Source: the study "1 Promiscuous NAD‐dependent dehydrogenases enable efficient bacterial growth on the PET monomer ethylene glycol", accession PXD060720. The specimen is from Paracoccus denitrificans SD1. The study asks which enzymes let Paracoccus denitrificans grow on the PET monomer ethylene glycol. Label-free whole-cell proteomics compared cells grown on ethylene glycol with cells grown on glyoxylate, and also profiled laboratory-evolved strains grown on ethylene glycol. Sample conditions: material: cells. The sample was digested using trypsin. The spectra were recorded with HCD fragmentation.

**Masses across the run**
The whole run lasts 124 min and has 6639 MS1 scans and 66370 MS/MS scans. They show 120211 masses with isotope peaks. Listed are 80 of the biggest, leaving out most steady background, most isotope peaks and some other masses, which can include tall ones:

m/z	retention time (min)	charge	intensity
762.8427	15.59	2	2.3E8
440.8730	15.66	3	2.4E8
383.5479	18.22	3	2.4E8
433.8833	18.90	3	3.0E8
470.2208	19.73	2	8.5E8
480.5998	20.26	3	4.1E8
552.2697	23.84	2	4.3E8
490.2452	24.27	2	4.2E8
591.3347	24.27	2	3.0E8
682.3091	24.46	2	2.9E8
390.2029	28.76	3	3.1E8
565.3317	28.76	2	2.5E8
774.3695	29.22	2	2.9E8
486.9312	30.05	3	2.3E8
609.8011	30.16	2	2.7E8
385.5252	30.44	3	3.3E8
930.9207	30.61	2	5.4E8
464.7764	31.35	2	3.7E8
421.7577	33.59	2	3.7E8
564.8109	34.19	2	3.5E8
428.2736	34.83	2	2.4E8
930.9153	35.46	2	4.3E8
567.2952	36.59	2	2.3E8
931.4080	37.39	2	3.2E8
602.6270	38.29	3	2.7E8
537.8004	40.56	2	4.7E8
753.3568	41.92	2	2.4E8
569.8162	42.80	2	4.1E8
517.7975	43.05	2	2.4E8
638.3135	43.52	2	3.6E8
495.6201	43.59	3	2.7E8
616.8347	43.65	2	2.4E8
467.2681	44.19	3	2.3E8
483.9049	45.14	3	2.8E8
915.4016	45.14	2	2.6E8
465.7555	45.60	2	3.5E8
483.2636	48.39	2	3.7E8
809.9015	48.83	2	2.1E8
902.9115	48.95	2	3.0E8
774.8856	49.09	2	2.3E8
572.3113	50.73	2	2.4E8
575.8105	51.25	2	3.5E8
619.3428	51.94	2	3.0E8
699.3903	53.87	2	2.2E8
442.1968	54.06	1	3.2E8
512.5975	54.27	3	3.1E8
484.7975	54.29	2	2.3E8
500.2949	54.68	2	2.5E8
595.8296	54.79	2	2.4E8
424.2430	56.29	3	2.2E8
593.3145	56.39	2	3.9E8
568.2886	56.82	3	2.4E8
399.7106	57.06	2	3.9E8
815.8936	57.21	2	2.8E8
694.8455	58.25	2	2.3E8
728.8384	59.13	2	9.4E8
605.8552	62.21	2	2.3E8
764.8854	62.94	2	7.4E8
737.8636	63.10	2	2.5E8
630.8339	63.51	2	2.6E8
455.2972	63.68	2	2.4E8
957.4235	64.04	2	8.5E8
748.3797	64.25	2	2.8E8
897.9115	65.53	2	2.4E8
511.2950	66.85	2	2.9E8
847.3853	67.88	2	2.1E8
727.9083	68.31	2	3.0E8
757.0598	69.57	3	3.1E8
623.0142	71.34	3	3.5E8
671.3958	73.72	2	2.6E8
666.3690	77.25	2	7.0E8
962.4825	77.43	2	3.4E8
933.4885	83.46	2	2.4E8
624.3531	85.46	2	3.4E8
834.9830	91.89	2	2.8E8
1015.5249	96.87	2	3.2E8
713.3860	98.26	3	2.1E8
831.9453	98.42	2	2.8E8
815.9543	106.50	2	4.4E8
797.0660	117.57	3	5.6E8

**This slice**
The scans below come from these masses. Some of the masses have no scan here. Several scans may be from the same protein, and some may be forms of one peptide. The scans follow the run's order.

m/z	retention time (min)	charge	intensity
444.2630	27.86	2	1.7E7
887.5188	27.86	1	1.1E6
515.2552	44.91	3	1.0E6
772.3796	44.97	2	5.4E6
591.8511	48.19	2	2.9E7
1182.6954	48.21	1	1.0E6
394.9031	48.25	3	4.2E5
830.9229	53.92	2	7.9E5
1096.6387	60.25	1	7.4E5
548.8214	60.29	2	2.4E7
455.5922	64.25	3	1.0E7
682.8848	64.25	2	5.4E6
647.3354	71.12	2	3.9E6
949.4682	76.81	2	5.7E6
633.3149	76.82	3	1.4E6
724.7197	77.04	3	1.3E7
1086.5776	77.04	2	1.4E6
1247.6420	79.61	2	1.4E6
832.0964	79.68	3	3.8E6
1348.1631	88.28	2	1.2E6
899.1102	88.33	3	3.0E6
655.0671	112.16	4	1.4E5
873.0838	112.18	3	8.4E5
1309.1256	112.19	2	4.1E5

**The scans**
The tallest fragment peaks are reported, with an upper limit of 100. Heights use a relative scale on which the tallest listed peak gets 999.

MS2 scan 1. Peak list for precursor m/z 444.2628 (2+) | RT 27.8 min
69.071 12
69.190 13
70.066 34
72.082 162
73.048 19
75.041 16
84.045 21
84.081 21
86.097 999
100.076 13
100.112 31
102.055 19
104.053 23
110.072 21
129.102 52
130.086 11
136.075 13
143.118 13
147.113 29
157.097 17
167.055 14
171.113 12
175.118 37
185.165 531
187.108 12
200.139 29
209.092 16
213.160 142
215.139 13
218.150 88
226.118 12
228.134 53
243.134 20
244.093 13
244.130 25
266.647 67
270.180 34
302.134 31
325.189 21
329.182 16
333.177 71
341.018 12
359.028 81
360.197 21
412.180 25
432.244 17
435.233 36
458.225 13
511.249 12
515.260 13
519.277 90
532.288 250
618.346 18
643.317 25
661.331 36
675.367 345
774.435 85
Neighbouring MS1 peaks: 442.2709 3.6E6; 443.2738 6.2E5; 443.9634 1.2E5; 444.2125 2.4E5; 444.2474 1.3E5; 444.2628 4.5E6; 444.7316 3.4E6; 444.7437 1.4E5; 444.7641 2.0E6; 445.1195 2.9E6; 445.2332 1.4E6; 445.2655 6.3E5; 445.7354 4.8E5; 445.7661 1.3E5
Peak annotations: y1 at 147.113; y2 at 218.150; y3 at 333.177; y4 at 432.244; y5 at 519.277; y6 at 618.346; y7 at 675.367; y8 at 774.435; b2 at 213.160; b3 at 270.180; y1-H2O at 129.102; y1-NH3 at 130.086; y2-H2O at 200.139; y7-H2O++ at 329.182; a2 at 185.165; VG internal at 157.097; VS internal at 187.108; GVS-H2O internal at 226.118; GVS internal at 244.130; SVD internal at 302.134; imm. V at 72.082; imm. K-NH3 at 84.081; imm. L/I at 86.097
Plausible peptides: {"IVGVSVDAK": "confident"}
Protein: Glycine dehydrogenase (decarboxylating) (gcvP, A1B4J2)
Likely co-fragmented peptide: GGIEPPYR, charge 2, m/z 444.73; its peaks: y1 at 175.118; b3 at 228.134; y3 at 435.233; y4 at 532.288; y5 at 661.331

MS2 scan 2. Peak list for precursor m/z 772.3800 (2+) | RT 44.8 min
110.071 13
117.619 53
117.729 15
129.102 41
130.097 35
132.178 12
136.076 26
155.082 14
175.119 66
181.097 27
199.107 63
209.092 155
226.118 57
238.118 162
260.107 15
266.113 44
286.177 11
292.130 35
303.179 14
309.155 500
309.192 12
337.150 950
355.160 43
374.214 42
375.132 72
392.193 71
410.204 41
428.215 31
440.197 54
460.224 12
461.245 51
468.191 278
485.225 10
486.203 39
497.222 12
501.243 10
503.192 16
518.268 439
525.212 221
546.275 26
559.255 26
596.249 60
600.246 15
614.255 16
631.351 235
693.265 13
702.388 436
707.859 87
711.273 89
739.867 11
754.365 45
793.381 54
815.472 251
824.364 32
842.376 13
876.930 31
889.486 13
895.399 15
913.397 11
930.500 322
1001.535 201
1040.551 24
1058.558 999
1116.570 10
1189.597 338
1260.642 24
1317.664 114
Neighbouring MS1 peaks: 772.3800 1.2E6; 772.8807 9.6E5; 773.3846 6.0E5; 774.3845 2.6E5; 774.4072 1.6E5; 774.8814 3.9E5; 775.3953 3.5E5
Peak annotations: y1 at 175.119; y2 at 303.179; y3 at 374.214; y4 at 461.245; y5 at 518.268; y6 at 631.351; y7 at 702.388; y8 at 815.472; y9 at 930.500; y10 at 1001.535; y11 at 1058.558; y12 at 1189.597; y13 at 1260.642; y14 at 1317.664; y15++ at 707.859; b4 at 355.160; b5 at 486.203; b7 at 614.255; b9 at 842.376; y5-NH3 at 501.243; y11-H2O at 1040.551; b2-H2O at 209.092; b3-H2O at 266.113; b4-H2O at 337.150; b5-H2O at 468.191; b6-H2O at 525.212; b7-H2O at 596.249; b8-H2O at 711.273; b9-H2O at 824.364; b10-H2O at 895.399; a2 at 199.107; PG internal at 155.082; PGA internal at 226.118; GAM internal at 260.107; MGAD internal at 375.132
Plausible peptides: {"EPGAMGADIAIGSAQR": "confident"}
Protein: Glycine dehydrogenase (decarboxylating) (gcvP, A1B4J2)

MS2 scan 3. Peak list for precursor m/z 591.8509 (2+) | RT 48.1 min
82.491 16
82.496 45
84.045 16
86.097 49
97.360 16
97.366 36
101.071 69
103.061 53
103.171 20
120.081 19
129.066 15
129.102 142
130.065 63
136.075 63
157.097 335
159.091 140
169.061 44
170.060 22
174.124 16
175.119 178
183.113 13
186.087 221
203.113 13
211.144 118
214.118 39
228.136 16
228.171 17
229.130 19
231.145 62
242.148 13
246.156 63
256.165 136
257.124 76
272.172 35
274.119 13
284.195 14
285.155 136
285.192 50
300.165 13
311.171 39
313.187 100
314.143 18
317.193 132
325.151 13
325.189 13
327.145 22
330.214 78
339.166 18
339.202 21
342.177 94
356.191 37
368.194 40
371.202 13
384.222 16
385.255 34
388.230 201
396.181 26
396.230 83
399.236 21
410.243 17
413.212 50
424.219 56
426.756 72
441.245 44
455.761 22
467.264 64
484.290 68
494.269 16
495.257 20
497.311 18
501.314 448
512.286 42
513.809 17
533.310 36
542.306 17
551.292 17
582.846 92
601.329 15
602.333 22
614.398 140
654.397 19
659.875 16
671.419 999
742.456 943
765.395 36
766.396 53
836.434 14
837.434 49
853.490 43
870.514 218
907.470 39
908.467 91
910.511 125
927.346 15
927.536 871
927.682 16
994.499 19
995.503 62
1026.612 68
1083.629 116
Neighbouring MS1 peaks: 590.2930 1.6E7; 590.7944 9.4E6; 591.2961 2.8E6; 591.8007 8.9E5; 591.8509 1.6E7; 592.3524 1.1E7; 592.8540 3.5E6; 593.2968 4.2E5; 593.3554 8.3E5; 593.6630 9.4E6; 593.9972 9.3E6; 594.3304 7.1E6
Peak annotations: y1 at 175.119; y2 at 246.156; y3 at 317.193; y4 at 388.230; y5 at 501.314; y6 at 614.398; y7 at 671.419; y8 at 742.456; y9 at 870.514; y10 at 927.536; y11 at 1026.612; y11++ at 513.809; y12 at 1083.629; b2 at 157.097; b3 at 256.165; b4 at 313.187; b5 at 441.245; b6 at 512.286; y2-NH3 at 229.130; y3-NH3 at 300.165; y4-NH3 at 371.202; y5-NH3 at 484.290; y7-NH3 at 654.397; y9-NH3 at 853.490; y10-NH3 at 910.511; y10-NH3++ at 455.761; b5-NH3 at 424.219; b6-H2O at 494.269; b6-NH3 at 495.257; b7-H2O at 551.292; a2 at 129.102; a3 at 228.171; a4 at 285.192; precursor-H2O++ at 582.846; AG internal at 129.066; GQ internal at 186.087; GVG internal at 214.118; AGI internal at 242.148; GQA internal at 257.124; GIL internal at 284.195; VGQ internal at 285.155; GQAG internal at 314.143; GVGQ internal at 342.177; VGQA internal at 356.191; imm. Q-NH3 at 84.045; imm. L/I at 86.097; imm. Q at 101.071
Plausible peptides: {"VGVGQAGILAAAR": "confident"}
Protein: Glycine dehydrogenase (decarboxylating) (gcvP, A1B4J2)

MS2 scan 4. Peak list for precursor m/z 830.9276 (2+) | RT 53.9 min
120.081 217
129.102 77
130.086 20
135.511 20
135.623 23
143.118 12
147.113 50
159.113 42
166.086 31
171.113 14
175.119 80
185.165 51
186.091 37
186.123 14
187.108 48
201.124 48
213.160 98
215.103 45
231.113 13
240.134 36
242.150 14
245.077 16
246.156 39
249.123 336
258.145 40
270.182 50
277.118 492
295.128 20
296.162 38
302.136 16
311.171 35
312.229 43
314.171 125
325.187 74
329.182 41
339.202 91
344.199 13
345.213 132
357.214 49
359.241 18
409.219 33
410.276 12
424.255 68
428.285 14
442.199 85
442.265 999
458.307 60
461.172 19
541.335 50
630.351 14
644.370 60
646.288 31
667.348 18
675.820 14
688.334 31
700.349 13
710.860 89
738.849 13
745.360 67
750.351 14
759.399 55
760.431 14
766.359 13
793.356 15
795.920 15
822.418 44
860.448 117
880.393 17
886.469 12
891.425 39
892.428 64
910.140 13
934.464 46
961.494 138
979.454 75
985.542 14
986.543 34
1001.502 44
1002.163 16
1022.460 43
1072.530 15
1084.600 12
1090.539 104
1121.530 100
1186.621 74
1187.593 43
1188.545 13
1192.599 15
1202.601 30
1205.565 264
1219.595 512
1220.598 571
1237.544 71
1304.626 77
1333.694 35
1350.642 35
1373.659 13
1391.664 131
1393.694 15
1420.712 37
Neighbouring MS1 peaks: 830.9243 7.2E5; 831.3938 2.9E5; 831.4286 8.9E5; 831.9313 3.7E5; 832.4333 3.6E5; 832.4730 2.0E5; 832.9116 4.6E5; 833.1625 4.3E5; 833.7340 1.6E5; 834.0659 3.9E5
Peak annotations: y1 at 175.119; y2 at 246.156; y3 at 359.241; y4 at 458.307; y6 at 644.370; y7 at 759.399; y8 at 860.448; y9 at 961.494; y10 at 1090.539; y11 at 1205.565; y12 at 1304.626; y13 at 1391.664; b3 at 270.182; b4 at 357.214; b7 at 700.349; y10-H2O at 1072.530; y11-NH3 at 1188.545; y13-H2O at 1373.659; b4-H2O at 339.202; a2 at 129.102; GIS-H2O internal at 240.134; GIS internal at 258.145; SVD internal at 302.136
Plausible peptides: {"VGISVDETTDADVIAR": "fairly confident"}
Protein: Glycine dehydrogenase (decarboxylating) (gcvP, A1B4J2)
Likely co-fragmented peptide: AGISFGKDDMVVPPTK, charge 2, m/z 831.43; its peaks: y1 at 147.113; b3 at 242.150; b4 at 329.182; y3 at 345.213; y4 at 442.265; y5 at 541.335; y8 at 886.469; b9 at 891.425; y9 at 1001.502; b10 at 1022.460; b11 at 1121.530; y11 at 1186.621; b12 at 1220.598; y13 at 1420.712

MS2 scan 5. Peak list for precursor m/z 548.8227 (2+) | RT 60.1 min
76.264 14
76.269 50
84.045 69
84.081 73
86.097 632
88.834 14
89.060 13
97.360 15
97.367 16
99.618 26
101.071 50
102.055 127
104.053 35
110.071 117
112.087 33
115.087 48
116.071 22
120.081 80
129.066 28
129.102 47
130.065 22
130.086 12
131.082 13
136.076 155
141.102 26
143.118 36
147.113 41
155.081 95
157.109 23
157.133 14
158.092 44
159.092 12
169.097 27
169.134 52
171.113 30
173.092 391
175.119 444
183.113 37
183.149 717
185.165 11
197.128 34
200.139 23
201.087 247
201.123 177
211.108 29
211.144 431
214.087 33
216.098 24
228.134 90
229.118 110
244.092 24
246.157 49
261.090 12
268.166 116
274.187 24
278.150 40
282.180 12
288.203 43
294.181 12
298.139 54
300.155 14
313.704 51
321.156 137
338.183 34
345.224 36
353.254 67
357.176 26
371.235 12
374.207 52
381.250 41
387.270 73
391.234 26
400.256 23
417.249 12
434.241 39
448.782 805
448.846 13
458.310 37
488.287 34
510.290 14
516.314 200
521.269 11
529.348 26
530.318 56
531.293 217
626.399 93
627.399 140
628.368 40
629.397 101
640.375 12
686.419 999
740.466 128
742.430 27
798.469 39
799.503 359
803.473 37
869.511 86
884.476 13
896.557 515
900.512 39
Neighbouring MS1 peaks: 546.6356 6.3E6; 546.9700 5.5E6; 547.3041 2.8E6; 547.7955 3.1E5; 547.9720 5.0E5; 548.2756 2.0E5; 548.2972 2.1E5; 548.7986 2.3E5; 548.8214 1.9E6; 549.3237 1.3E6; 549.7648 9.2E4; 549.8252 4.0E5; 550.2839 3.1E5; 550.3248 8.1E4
Peak annotations: y1 at 175.119; y2 at 274.187; y3 at 387.270; y4 at 516.314; y5 at 629.397; y6 at 686.419; y7 at 799.503; y7++ at 400.256; y8 at 896.557; y8++ at 448.782; b2 at 201.087; b3 at 298.139; y1-H2O at 157.109; y1-NH3 at 158.092; a2 at 173.092; LG-CO internal at 143.118; LG internal at 171.113; PL-CO internal at 183.149; PL internal at 211.144; PLG internal at 268.166; GIE internal at 300.155; PLGI internal at 381.250; PLGIE internal at 510.290; imm. E-H2O at 84.045; imm. L/I at 86.097; imm. E at 102.055; imm. R-NH3 at 112.087
Plausible peptides: {"AEPLGIEIVR": "confident"}
Protein: Glycine dehydrogenase (decarboxylating) (gcvP, A1B4J2)

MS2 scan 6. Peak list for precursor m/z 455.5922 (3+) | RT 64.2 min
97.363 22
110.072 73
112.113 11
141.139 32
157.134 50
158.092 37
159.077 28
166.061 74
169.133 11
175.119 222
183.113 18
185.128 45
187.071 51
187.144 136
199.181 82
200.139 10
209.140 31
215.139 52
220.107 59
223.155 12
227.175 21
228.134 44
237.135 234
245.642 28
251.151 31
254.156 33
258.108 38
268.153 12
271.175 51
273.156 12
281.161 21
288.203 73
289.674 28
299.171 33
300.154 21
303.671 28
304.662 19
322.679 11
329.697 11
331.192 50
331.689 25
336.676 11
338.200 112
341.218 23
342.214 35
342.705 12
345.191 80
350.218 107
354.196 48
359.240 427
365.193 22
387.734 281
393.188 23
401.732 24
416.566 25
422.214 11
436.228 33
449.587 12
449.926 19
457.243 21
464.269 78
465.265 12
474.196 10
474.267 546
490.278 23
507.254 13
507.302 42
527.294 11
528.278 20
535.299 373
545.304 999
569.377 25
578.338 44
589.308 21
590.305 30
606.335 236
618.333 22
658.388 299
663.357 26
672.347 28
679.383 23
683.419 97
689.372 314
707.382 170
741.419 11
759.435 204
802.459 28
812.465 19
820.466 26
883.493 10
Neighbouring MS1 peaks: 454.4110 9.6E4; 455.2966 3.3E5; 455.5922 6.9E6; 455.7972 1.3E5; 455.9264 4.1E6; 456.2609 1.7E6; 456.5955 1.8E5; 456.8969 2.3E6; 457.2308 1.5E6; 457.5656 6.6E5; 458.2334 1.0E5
Peak annotations: y1 at 175.119; y2 at 288.203; y3 at 359.240; y4 at 474.267; y5 at 545.304; y5++ at 273.156; y6 at 658.388; y6++ at 329.697; y7 at 759.435; b2 at 237.135; b3 at 350.218; b5 at 535.299; b5++ at 268.153; b6 at 606.335; b6++ at 303.671; b7 at 707.382; b7++ at 354.196; b8 at 820.466; y1-NH3 at 158.092; y2-NH3 at 271.175; y3-NH3 at 342.214; y4-NH3 at 457.243; y5-H2O at 527.294; y5-NH3 at 528.278; y7-H2O at 741.419; y8-H2O at 812.465; y9-H2O at 883.493; b6-NH3 at 589.308; b7-H2O at 689.372; b7-H2O++ at 345.191; b8-H2O at 802.459; b8-H2O++ at 401.732; a2 at 209.140; a5 at 507.302; a6 at 578.338; a7 at 679.383; precursor-H2O+++ at 449.587; LA-CO internal at 157.134; AD-CO internal at 159.077; LA internal at 185.128; AD internal at 187.071; TL-CO internal at 187.144; LN-CO internal at 200.139; TL internal at 215.139; HL-CO internal at 223.155; LN internal at 228.134; HL internal at 251.151; ADA internal at 258.108; LNA internal at 299.171; LAD internal at 300.154; HLN internal at 365.193; HLNA internal at 436.228; imm. H at 110.072
Plausible peptides: {"VHLNAATLADALR": "confident"}
Protein: Glycine dehydrogenase (decarboxylating) (gcvP, A1B4J2)

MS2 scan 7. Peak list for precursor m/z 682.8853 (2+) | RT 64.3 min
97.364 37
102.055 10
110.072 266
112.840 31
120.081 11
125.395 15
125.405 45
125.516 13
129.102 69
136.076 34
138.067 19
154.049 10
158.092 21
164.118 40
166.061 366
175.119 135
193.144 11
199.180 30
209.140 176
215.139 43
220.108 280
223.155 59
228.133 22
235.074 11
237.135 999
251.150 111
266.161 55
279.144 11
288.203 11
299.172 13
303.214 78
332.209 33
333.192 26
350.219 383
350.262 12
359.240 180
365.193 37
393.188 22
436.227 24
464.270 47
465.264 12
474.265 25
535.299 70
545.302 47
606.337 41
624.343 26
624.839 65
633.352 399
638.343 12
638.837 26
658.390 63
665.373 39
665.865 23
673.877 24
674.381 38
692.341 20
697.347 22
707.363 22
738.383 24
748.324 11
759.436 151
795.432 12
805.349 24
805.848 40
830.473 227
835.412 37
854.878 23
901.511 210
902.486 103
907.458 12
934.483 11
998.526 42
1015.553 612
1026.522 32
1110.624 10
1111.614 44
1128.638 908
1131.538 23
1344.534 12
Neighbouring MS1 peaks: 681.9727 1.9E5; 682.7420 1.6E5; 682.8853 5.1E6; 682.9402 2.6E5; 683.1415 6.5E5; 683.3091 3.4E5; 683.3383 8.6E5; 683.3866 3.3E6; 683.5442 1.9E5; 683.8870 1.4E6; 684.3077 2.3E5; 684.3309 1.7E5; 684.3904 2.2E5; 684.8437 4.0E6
The same neutral mass as scan 6, at another charge and at about the same time. Recurring here: that scan's b6, y1, y2, y3, y4, y5, y6 and y7.
Peak annotations: y1 at 175.119; y2 at 288.203; y3 at 359.240; y4 at 474.265; y5 at 545.302; y6 at 658.390; y7 at 759.436; y8 at 830.473; y9 at 901.511; y10 at 1015.553; y11 at 1128.638; y12++ at 633.352; b2 at 237.135; b3 at 350.219; b5 at 535.299; b6 at 606.337; y1-NH3 at 158.092; y10-NH3 at 998.526; y11-H2O at 1110.624; y11-NH3 at 1111.614; y12-H2O++ at 624.343; y12-NH3++ at 624.839; b3-H2O at 332.209; a2 at 209.140; precursor-H2O++ at 673.877; TL internal at 215.139; HL-CO internal at 223.155; LN internal at 228.133; HL internal at 251.150; LNA internal at 299.172; HLN internal at 365.193; HLNA internal at 436.227; imm. H at 110.072; precursor-H2O++ isotope at 674.381
Plausible peptides: {"VHLNAATLADALR": "confident"}
Protein: Glycine dehydrogenase (decarboxylating) (gcvP, A1B4J2)

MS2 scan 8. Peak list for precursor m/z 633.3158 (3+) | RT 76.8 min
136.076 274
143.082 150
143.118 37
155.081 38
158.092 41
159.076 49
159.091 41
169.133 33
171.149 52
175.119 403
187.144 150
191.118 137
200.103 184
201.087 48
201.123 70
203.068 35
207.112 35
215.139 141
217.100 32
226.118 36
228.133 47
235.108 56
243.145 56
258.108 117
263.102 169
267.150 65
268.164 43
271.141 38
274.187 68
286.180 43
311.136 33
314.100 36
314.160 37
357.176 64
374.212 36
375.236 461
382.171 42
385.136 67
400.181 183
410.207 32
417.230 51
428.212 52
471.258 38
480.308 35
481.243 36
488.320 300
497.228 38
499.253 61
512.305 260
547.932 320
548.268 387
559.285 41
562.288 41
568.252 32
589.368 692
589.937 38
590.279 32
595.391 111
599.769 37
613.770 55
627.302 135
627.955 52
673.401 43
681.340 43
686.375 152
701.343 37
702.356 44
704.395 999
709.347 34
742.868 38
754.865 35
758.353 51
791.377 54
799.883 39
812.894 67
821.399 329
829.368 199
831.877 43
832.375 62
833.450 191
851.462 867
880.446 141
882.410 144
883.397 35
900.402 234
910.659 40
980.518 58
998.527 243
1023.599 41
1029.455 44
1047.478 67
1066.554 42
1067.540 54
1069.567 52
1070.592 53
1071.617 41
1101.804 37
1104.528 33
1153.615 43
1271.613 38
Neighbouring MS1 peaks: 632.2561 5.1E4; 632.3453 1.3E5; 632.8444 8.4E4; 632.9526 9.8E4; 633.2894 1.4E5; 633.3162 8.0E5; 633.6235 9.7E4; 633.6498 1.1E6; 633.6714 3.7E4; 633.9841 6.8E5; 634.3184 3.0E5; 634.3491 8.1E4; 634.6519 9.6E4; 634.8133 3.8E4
Peak annotations: y1 at 175.119; y2 at 274.187; y3 at 375.236; y4 at 488.320; y5 at 589.368; y6 at 704.395; y7 at 851.462; y8 at 998.527; y9 at 1069.567; b2 at 143.082; b3 at 200.103; b4 at 271.141; b5 at 400.181; b6 at 499.253; b9 at 829.368; b10 at 900.402; b11 at 1047.478; y1-NH3 at 158.092; y5-H2O++ at 286.180; y7-H2O at 833.450; y7-H2O++ at 417.230; y8-H2O at 980.518; b5-H2O at 382.171; b6-H2O at 481.243; b11-H2O at 1029.455; a4 at 243.145; a6 at 471.258; TI-CO internal at 187.144; AE internal at 201.087; TV internal at 201.123; SD internal at 203.068; TI internal at 215.139; VQ internal at 228.133; FD-CO internal at 235.108; GAE internal at 258.108; FD internal at 263.102; EVQ internal at 357.176; AEVQ internal at 428.212
Plausible peptides: {"AAGAEVQSDAFFDTITVR": "confident"}
Protein: Glycine dehydrogenase (decarboxylating) (gcvP, A1B4J2)

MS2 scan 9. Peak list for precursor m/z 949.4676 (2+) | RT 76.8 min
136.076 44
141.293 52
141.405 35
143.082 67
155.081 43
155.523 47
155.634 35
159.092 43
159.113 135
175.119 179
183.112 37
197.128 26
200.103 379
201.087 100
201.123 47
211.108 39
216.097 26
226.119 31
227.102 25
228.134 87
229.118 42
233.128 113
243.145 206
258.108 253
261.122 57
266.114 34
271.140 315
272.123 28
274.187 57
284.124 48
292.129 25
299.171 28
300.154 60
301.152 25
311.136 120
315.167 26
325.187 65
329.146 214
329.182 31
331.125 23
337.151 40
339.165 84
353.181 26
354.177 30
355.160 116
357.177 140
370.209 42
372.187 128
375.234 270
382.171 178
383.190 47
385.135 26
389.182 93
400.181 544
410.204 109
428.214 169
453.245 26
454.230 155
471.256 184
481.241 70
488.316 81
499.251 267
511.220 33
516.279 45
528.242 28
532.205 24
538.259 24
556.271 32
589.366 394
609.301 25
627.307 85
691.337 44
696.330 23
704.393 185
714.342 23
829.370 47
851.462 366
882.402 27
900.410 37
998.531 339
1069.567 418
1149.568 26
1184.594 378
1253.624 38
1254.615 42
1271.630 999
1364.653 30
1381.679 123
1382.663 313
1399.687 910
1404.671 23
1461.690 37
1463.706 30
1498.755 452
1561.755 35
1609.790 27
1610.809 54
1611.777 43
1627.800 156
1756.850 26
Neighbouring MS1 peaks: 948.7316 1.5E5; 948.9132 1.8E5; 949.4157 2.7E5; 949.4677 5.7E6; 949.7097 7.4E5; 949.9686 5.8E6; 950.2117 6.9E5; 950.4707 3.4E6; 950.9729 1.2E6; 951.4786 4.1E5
Same neutral mass as scan 8, at another charge and at about the same time. The peaks in common include that scan's y2, y3, y4, y5, y6, y7, y8 and y9.
Peak annotations: y1 at 175.119; y2 at 274.187; y3 at 375.234; y4 at 488.316; y5 at 589.366; y6 at 704.393; y7 at 851.462; y8 at 998.531; y9 at 1069.567; y10 at 1184.594; y11 at 1271.630; y12 at 1399.687; y13 at 1498.755; y14 at 1627.800; b2 at 143.082; b3 at 200.103; b4 at 271.140; b5 at 400.181; b6 at 499.251; b7 at 627.307; b8 at 714.342; b9 at 829.370; b10 at 900.410; y11-H2O at 1253.624; y12-H2O at 1381.679; y12-NH3 at 1382.663; y12-H2O++ at 691.337; y14-H2O at 1609.790; b5-H2O at 382.171; b6-H2O at 481.241; b7-H2O at 609.301; b8-H2O at 696.330; b10-H2O at 882.402; a4 at 243.145; a5 at 372.187; a6 at 471.256; TV-H2O internal at 183.112; AE internal at 201.087; TV internal at 201.123; EV-H2O internal at 211.108; QS internal at 216.097; VQ internal at 228.134; EV internal at 229.118; GAE internal at 258.108; AEV internal at 300.154; VQS internal at 315.167; AGAE internal at 329.146; QSD internal at 331.125; EVQ-H2O internal at 339.165; EVQ internal at 357.177; AEVQ internal at 428.214; FFDT internal at 511.220
Plausible peptides: {"AAGAEVQSDAFFDTITVR": "confident"}
Protein: Glycine dehydrogenase (decarboxylating) (gcvP, A1B4J2)

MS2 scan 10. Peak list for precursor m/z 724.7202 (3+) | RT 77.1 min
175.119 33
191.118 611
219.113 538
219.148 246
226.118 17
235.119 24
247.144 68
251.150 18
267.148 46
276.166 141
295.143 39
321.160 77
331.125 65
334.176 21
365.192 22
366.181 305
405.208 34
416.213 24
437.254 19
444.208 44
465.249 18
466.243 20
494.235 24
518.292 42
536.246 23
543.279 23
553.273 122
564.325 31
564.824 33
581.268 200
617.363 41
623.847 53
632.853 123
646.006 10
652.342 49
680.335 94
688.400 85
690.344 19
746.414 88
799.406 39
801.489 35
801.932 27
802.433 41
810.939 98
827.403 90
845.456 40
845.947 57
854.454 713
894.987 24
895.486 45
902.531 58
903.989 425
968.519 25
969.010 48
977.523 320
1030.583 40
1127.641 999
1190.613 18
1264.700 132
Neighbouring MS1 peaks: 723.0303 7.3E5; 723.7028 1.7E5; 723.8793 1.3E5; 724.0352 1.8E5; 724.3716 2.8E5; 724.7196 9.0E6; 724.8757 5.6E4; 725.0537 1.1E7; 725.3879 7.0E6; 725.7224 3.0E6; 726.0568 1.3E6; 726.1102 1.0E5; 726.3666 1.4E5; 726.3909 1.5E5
Peak annotations: y1 at 175.119; y2 at 276.166; y3 at 405.208; y4 at 518.292; y5 at 617.363; y6 at 688.400; y7 at 801.489; y8 at 902.531; y9 at 1030.583; y10 at 1127.641; y10++ at 564.325; y11 at 1264.700; y11++ at 632.853; y13++ at 746.414; y14++ at 810.939; y15++ at 854.454; y16++ at 903.989; y17++ at 977.523; b2 at 219.113; b3 at 366.181; b4 at 465.249; y11-H2O++ at 623.847; y14-H2O++ at 801.932; y14-NH3++ at 802.433; y15-H2O++ at 845.456; y15-NH3++ at 845.947; y16-H2O++ at 894.987; y17-H2O++ at 968.519; y17-NH3++ at 969.010; a2 at 191.118; a4 at 437.254; FV-CO internal at 219.148; PQ internal at 226.118; HP internal at 235.119; FV internal at 247.144; LH internal at 251.150; FF-CO internal at 267.148; FF internal at 295.143; SEN internal at 331.125; FVS internal at 334.176; NLH internal at 365.192; SENL internal at 444.208; ENLH internal at 494.235; y10++ isotope at 564.824; y16-H2O++ isotope at 895.486
Plausible peptides: {"AFFVSENLHPQTIAVIETR": "confident"}
Protein: Glycine dehydrogenase (decarboxylating) (gcvP, A1B4J2)

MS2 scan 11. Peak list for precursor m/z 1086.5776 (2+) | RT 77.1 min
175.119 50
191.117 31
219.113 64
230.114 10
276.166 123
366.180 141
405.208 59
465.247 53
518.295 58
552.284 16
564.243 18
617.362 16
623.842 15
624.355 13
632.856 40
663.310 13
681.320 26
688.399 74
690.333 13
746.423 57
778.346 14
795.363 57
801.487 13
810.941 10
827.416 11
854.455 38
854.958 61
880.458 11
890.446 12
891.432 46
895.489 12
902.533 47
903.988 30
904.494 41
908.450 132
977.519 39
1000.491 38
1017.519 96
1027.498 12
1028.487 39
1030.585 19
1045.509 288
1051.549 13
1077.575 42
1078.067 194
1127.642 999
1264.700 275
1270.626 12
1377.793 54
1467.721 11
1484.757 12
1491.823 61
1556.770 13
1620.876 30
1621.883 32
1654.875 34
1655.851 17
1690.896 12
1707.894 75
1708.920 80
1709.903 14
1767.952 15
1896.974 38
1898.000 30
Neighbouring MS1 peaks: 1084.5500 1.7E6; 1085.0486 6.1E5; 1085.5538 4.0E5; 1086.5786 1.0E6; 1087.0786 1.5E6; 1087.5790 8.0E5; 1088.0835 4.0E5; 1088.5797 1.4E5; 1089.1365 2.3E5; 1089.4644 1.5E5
The same neutral mass as scan 10, at another charge and at about the same time. Shared peaks include scan 10's y10, y11, y11++, y13++, y14++, y15++, y16++ and y17++.
Peak annotations: y1 at 175.119; y2 at 276.166; y3 at 405.208; y4 at 518.295; y5 at 617.362; y6 at 688.399; y7 at 801.487; y8 at 902.533; y9 at 1030.585; y10 at 1127.642; y11 at 1264.700; y11++ at 632.856; y12 at 1377.793; y13 at 1491.823; y13++ at 746.423; y14 at 1620.876; y14++ at 810.941; y15 at 1707.894; y15++ at 854.455; y16++ at 903.988; y17++ at 977.519; b2 at 219.113; b3 at 366.180; b4 at 465.247; b5 at 552.284; b6 at 681.320; b7 at 795.363; b8 at 908.450; b9 at 1045.509; b11 at 1270.626; b13 at 1484.757; b15 at 1654.875; b16 at 1767.952; b17 at 1896.974; y11-H2O++ at 623.842; y15-NH3 at 1690.896; y16-NH3++ at 895.489; b6-H2O at 663.310; b7-NH3 at 778.346; b8-H2O at 890.446; b8-NH3 at 891.432; b9-H2O at 1027.498; b9-NH3 at 1028.487; b13-NH3 at 1467.721; a2 at 191.117; a8 at 880.458; a9 at 1017.519; precursor-H2O++ at 1077.575; precursor-NH3++ at 1078.067; QT internal at 230.114; y15++ isotope at 854.958; y16++ isotope at 904.494; y14 isotope at 1621.883
Plausible peptides: {"AFFVSENLHPQTIAVIETR": "confident"}
Protein: Glycine dehydrogenase (decarboxylating) (gcvP, A1B4J2)

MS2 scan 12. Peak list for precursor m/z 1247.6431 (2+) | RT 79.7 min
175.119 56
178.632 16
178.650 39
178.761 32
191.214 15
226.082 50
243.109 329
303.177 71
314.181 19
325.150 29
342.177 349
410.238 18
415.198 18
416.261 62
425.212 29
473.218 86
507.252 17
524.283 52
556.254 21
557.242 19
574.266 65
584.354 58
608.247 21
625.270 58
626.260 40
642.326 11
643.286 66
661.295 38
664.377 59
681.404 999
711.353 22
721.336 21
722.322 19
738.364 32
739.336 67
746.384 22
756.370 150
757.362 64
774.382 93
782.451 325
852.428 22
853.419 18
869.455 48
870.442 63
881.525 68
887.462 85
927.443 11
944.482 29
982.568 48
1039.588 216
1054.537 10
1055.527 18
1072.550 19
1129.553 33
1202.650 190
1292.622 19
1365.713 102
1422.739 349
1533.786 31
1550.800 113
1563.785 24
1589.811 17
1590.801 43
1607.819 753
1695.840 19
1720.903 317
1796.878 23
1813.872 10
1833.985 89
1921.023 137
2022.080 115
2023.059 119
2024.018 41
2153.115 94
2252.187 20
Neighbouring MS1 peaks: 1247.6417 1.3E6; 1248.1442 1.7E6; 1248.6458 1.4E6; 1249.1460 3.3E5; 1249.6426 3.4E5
Peak annotations: y1 at 175.119; y2 at 303.177; y3 at 416.261; y5 at 584.354; y6 at 681.404; y7 at 782.451; y8 at 881.525; y9 at 982.568; y10 at 1039.588; y11 at 1202.650; y12 at 1365.713; y13 at 1422.739; y14 at 1550.800; y15 at 1607.819; y16 at 1720.903; y17 at 1833.985; y18 at 1921.023; y19 at 2022.080; y20 at 2153.115; y21 at 2252.187; b2 at 243.109; b3 at 342.177; b4 at 473.218; b5 at 574.266; b6 at 661.295; b7 at 774.382; b8 at 887.462; b9 at 944.482; b10 at 1072.550; b11 at 1129.553; b12 at 1292.622; b17 at 1813.872; y6-NH3 at 664.377; y14-NH3 at 1533.786; y15-H2O at 1589.811; y15-NH3 at 1590.801; b2-NH3 at 226.082; b3-NH3 at 325.150; b5-H2O at 556.254; b5-NH3 at 557.242; b6-H2O at 643.286; b7-H2O at 756.370; b7-NH3 at 757.362; b8-H2O at 869.455; b8-NH3 at 870.442; b10-H2O at 1054.537; b10-NH3 at 1055.527; a3 at 314.181; a7 at 746.384; PAIQ internal at 410.238
Plausible peptides: {"NQVMTSLIGQGYYGTVTPPAIQR": "confident"}
Protein: Glycine dehydrogenase (decarboxylating) (gcvP, A1B4J2)

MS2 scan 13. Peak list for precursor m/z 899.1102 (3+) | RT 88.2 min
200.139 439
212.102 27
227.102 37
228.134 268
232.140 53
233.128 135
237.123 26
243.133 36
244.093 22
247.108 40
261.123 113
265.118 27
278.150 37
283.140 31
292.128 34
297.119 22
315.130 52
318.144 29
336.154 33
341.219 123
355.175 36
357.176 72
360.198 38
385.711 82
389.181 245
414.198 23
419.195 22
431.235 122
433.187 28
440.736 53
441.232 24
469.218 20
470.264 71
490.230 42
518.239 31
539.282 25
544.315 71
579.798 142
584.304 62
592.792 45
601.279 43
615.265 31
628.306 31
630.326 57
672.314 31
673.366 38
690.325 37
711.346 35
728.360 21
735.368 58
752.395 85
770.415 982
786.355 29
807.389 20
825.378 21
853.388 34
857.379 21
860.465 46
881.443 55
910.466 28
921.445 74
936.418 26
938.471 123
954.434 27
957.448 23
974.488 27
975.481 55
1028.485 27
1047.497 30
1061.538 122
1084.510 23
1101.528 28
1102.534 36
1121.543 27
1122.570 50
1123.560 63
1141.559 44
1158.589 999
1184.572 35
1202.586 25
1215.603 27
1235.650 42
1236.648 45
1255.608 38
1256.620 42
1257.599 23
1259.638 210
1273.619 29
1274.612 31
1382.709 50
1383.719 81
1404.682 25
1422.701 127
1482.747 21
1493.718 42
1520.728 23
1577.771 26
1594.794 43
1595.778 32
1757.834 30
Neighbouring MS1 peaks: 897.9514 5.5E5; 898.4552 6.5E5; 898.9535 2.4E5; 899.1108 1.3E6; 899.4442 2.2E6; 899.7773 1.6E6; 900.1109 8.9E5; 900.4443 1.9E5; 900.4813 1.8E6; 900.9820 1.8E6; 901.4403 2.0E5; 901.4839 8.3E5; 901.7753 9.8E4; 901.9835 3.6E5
Peak annotations: y2 at 232.140; y3 at 360.198; y4 at 431.235; y5 at 544.315; y6 at 673.366; y7 at 770.415; y7++ at 385.711; y9 at 1061.538; y10 at 1158.589; y10++ at 579.798; y11 at 1259.638; y11++ at 630.326; y12 at 1422.701; y14 at 1594.794; y15 at 1757.834; b2 at 228.134; b3 at 341.219; b4 at 470.264; b5 at 584.304; b7 at 752.395; b8 at 938.471; b9 at 1101.528; b10 at 1202.586; b11 at 1273.619; y8-NH3 at 881.443; y8-H2O++ at 440.736; y8-NH3++ at 441.232; y10-NH3 at 1141.559; y12-H2O at 1404.682; y14-NH3 at 1577.771; y18-H2O++ at 1047.497; b7-NH3 at 735.368; b8-NH3 at 921.445; b9-NH3 at 1084.510; b10-H2O at 1184.572; b11-H2O at 1255.608; a2 at 200.139; NP internal at 212.102; PE internal at 227.102; PY-CO internal at 233.128; YT-CO internal at 237.123; LE internal at 243.133; EN internal at 244.093; YT-H2O internal at 247.108; PY internal at 261.123; YT internal at 265.118; NPA internal at 283.140; YQ internal at 292.128; YTA-H2O internal at 318.144; YTA internal at 336.154; PAW internal at 355.175; LEN internal at 357.176; PYQ internal at 389.181; NPAW internal at 469.218; TPYQ internal at 490.230; PAWY internal at 518.239; PEIAQ internal at 539.282; PAWYTA internal at 690.325; PYQPEI internal at 728.360; b9 isotope at 1102.534; b11-H2O isotope at 1256.620; b11 isotope at 1274.612
Plausible peptides: {"NILENPAWYTAYTPYQPEIAQGR": "confident"}
Protein: Glycine dehydrogenase (decarboxylating) (gcvP, A1B4J2)

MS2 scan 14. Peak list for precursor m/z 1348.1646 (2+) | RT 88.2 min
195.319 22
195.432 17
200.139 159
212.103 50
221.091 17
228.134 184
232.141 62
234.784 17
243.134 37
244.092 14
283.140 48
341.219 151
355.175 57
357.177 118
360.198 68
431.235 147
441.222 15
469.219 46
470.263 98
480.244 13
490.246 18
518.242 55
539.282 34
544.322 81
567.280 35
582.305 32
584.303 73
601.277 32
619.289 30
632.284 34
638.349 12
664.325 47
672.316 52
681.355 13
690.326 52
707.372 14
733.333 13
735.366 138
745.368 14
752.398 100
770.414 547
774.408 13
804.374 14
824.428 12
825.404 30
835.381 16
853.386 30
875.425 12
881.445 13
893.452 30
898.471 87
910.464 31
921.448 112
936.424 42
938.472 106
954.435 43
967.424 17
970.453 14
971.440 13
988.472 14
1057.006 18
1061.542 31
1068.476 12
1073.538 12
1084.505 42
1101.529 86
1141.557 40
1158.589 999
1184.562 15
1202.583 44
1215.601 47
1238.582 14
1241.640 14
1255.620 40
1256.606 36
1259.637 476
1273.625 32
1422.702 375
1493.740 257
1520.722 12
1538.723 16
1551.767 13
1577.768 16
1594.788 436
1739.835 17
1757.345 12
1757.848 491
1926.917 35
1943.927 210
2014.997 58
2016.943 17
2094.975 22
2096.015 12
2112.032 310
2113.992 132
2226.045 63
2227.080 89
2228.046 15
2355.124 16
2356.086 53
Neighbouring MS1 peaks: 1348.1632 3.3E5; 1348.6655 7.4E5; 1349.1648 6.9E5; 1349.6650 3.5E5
The same neutral mass as scan 13, in a different charge state and at about the same time. The peaks in common include scan 13's y5, y7, y9, y10, y11, y12, y14 and y15.
Peak annotations: y2 at 232.141; y3 at 360.198; y4 at 431.235; y5 at 544.322; y7 at 770.414; y8 at 898.471; y9 at 1061.542; y10 at 1158.589; y11 at 1259.637; y12 at 1422.702; y13 at 1493.740; y14 at 1594.788; y15 at 1757.848; y16 at 1943.927; y18 at 2112.032; y19 at 2226.045; y20 at 2355.124; b2 at 228.134; b3 at 341.219; b4 at 470.263; b5 at 584.303; b6 at 681.355; b7 at 752.398; b8 at 938.472; b9 at 1101.529; b10 at 1202.583; b11 at 1273.625; y8-NH3 at 881.445; y10-NH3 at 1141.557; y11-H2O at 1241.640; y14-NH3 at 1577.768; y15-H2O at 1739.835; y16-NH3 at 1926.917; y18-NH3 at 2094.975; b5-NH3 at 567.280; b6-NH3 at 664.325; b7-NH3 at 735.366; b8-NH3 at 921.448; b9-NH3 at 1084.505; b10-H2O at 1184.562; b11-H2O at 1255.620; b11-NH3 at 1256.606; a2 at 200.139; a9 at 1073.538; NP internal at 212.103; LE internal at 243.134; EN internal at 244.092; NPA internal at 283.140; PAW internal at 355.175; LEN internal at 357.177; NPAW internal at 469.219; PAWY internal at 518.242; PEIAQ internal at 539.282; PAWYT internal at 619.289; PAWYTA internal at 690.326
Plausible peptides: {"NILENPAWYTAYTPYQPEIAQGR": "confident"}
Protein: Glycine dehydrogenase (decarboxylating) (gcvP, A1B4J2)

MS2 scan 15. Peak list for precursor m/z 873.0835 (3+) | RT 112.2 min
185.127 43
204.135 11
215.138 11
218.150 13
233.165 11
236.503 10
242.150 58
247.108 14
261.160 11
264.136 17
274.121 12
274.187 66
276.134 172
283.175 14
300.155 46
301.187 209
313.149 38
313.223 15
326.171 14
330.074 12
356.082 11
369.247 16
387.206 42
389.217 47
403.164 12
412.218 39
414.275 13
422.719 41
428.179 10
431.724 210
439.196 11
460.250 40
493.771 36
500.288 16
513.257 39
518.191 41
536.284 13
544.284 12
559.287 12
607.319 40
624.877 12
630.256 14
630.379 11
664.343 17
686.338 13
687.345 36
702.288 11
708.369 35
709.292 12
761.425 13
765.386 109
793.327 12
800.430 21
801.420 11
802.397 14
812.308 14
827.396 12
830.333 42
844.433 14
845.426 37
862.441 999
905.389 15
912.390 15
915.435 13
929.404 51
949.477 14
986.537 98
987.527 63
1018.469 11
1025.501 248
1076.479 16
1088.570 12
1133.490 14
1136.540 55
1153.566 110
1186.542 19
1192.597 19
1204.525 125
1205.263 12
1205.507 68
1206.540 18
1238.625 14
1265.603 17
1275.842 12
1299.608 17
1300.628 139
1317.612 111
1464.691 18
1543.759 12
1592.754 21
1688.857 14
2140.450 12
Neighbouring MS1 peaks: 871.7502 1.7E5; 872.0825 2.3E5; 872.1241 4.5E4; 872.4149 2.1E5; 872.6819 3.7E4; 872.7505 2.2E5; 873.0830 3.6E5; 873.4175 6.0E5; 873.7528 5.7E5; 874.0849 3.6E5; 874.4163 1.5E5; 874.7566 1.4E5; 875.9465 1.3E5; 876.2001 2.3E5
Peak annotations: y2 at 274.187; y4 at 460.250; y5 at 607.319; y6 at 708.369; y7 at 765.386; y8 at 862.441; y8++ at 431.724; y9 at 1025.501; y9++ at 513.257; y10 at 1153.566; y11 at 1300.628; y15 at 1688.857; b3 at 300.155; b4 at 403.164; b5 at 518.191; b8 at 830.333; b9 at 929.404; b10 at 1076.479; b11 at 1133.490; b12 at 1204.525; b13 at 1317.612; b14 at 1464.691; b15 at 1592.754; y8-H2O at 844.433; y8-NH3 at 845.426; y8-H2O++ at 422.719; y10-NH3 at 1136.540; y17-H2O++ at 949.477; b13-H2O at 1299.608; AI internal at 185.127; IF-CO internal at 233.165; GAI internal at 242.150; IF internal at 261.160; FQ internal at 276.134; PSQ internal at 313.149; IFQ internal at 389.217; PSQV internal at 412.218; DPSQ internal at 428.179; FQY internal at 439.196; PSQVF internal at 559.287
Plausible peptides: {"GLECDPSQVFGAIFQYPGTFGEVR": "fairly confident"}
Protein: Glycine dehydrogenase (decarboxylating) (gcvP, A1B4J2)

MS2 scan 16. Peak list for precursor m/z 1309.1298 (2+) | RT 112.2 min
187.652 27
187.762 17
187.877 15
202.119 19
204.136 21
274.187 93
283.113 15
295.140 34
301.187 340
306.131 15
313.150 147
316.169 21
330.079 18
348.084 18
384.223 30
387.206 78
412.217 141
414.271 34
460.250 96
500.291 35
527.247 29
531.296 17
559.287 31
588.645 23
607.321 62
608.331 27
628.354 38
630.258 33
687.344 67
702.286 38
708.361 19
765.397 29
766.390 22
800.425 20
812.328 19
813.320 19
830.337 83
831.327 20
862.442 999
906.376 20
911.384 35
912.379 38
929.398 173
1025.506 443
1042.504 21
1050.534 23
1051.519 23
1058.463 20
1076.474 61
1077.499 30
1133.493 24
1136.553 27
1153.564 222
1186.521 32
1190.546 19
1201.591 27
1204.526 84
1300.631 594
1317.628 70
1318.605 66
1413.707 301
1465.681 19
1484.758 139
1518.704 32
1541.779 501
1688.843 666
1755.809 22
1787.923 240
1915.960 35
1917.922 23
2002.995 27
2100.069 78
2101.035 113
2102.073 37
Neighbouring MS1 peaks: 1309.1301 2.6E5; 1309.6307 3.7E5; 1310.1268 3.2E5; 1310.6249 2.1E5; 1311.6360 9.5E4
The same neutral mass as scan 15, in a different charge state and at about the same time. Shared peaks include scan 15's y5, y6, y7, y8, y9, y10, y11 and y15.
Peak annotations: y2 at 274.187; y4 at 460.250; y5 at 607.321; y6 at 708.361; y7 at 765.397; y8 at 862.442; y9 at 1025.506; y10 at 1153.564; y11 at 1300.631; y12 at 1413.707; y13 at 1484.758; y14 at 1541.779; y15 at 1688.843; y16 at 1787.923; y17 at 1915.960; y18 at 2002.995; y19 at 2100.069; y19++ at 1050.534; b7 at 702.286; b8 at 830.337; b9 at 929.398; b10 at 1076.474; b11 at 1133.493; b12 at 1204.526; b13 at 1317.628; b16 at 1755.809; y10-NH3 at 1136.553; b8-H2O at 812.328; b8-NH3 at 813.320; b9-H2O at 911.384; b9-NH3 at 912.379; b10-H2O at 1058.463; b12-H2O at 1186.521; PSQ-H2O internal at 295.140; PSQ internal at 313.150; ECD internal at 348.084; PSQV internal at 412.217; PSQVF internal at 559.287
Plausible peptides: {"GLECDPSQVFGAIFQYPGTFGEVR": "fairly confident"}
Protein: Glycine dehydrogenase (decarboxylating) (gcvP, A1B4J2)

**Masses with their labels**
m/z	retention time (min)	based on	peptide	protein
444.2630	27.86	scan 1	IVGVSVDAK	gcvP
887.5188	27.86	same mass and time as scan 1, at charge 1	IVGVSVDAK	gcvP
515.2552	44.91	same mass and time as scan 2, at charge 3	EPGAMGADIAIGSAQR	gcvP
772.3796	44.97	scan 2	EPGAMGADIAIGSAQR	gcvP
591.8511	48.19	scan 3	VGVGQAGILAAAR	gcvP
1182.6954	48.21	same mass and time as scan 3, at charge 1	VGVGQAGILAAAR	gcvP
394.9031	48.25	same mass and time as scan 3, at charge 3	VGVGQAGILAAAR	gcvP
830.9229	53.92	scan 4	VGISVDETTDADVIAR	gcvP
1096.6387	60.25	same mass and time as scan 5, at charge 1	AEPLGIEIVR	gcvP
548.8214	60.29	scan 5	AEPLGIEIVR	gcvP
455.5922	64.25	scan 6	VHLNAATLADALR	gcvP
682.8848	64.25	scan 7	VHLNAATLADALR	gcvP
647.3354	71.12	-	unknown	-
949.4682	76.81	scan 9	AAGAEVQSDAFFDTITVR	gcvP
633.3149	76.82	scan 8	AAGAEVQSDAFFDTITVR	gcvP
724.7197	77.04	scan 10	AFFVSENLHPQTIAVIETR	gcvP
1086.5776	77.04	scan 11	AFFVSENLHPQTIAVIETR	gcvP
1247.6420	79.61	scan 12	NQVMTSLIGQGYYGTVTPPAIQR	gcvP
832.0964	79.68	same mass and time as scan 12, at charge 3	NQVMTSLIGQGYYGTVTPPAIQR	gcvP
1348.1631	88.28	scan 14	NILENPAWYTAYTPYQPEIAQGR	gcvP
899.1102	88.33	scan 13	NILENPAWYTAYTPYQPEIAQGR	gcvP
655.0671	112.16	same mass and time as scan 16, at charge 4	GLECDPSQVFGAIFQYPGTFGEVR	gcvP
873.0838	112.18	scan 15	GLECDPSQVFGAIFQYPGTFGEVR	gcvP
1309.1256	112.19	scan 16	GLECDPSQVFGAIFQYPGTFGEVR	gcvP

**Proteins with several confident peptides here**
- Scans 1, 2, 3, 4, 5, 6, 7, 8, 9, 10, 11, 12, 13, 14, 15 and 16: 11 peptides of Glycine dehydrogenase (decarboxylating) (gcvP, A1B4J2). These scans cover residues 78-123, 171-223, 253-268, 297-305, 360-403 and 417-432 of its 942 residues.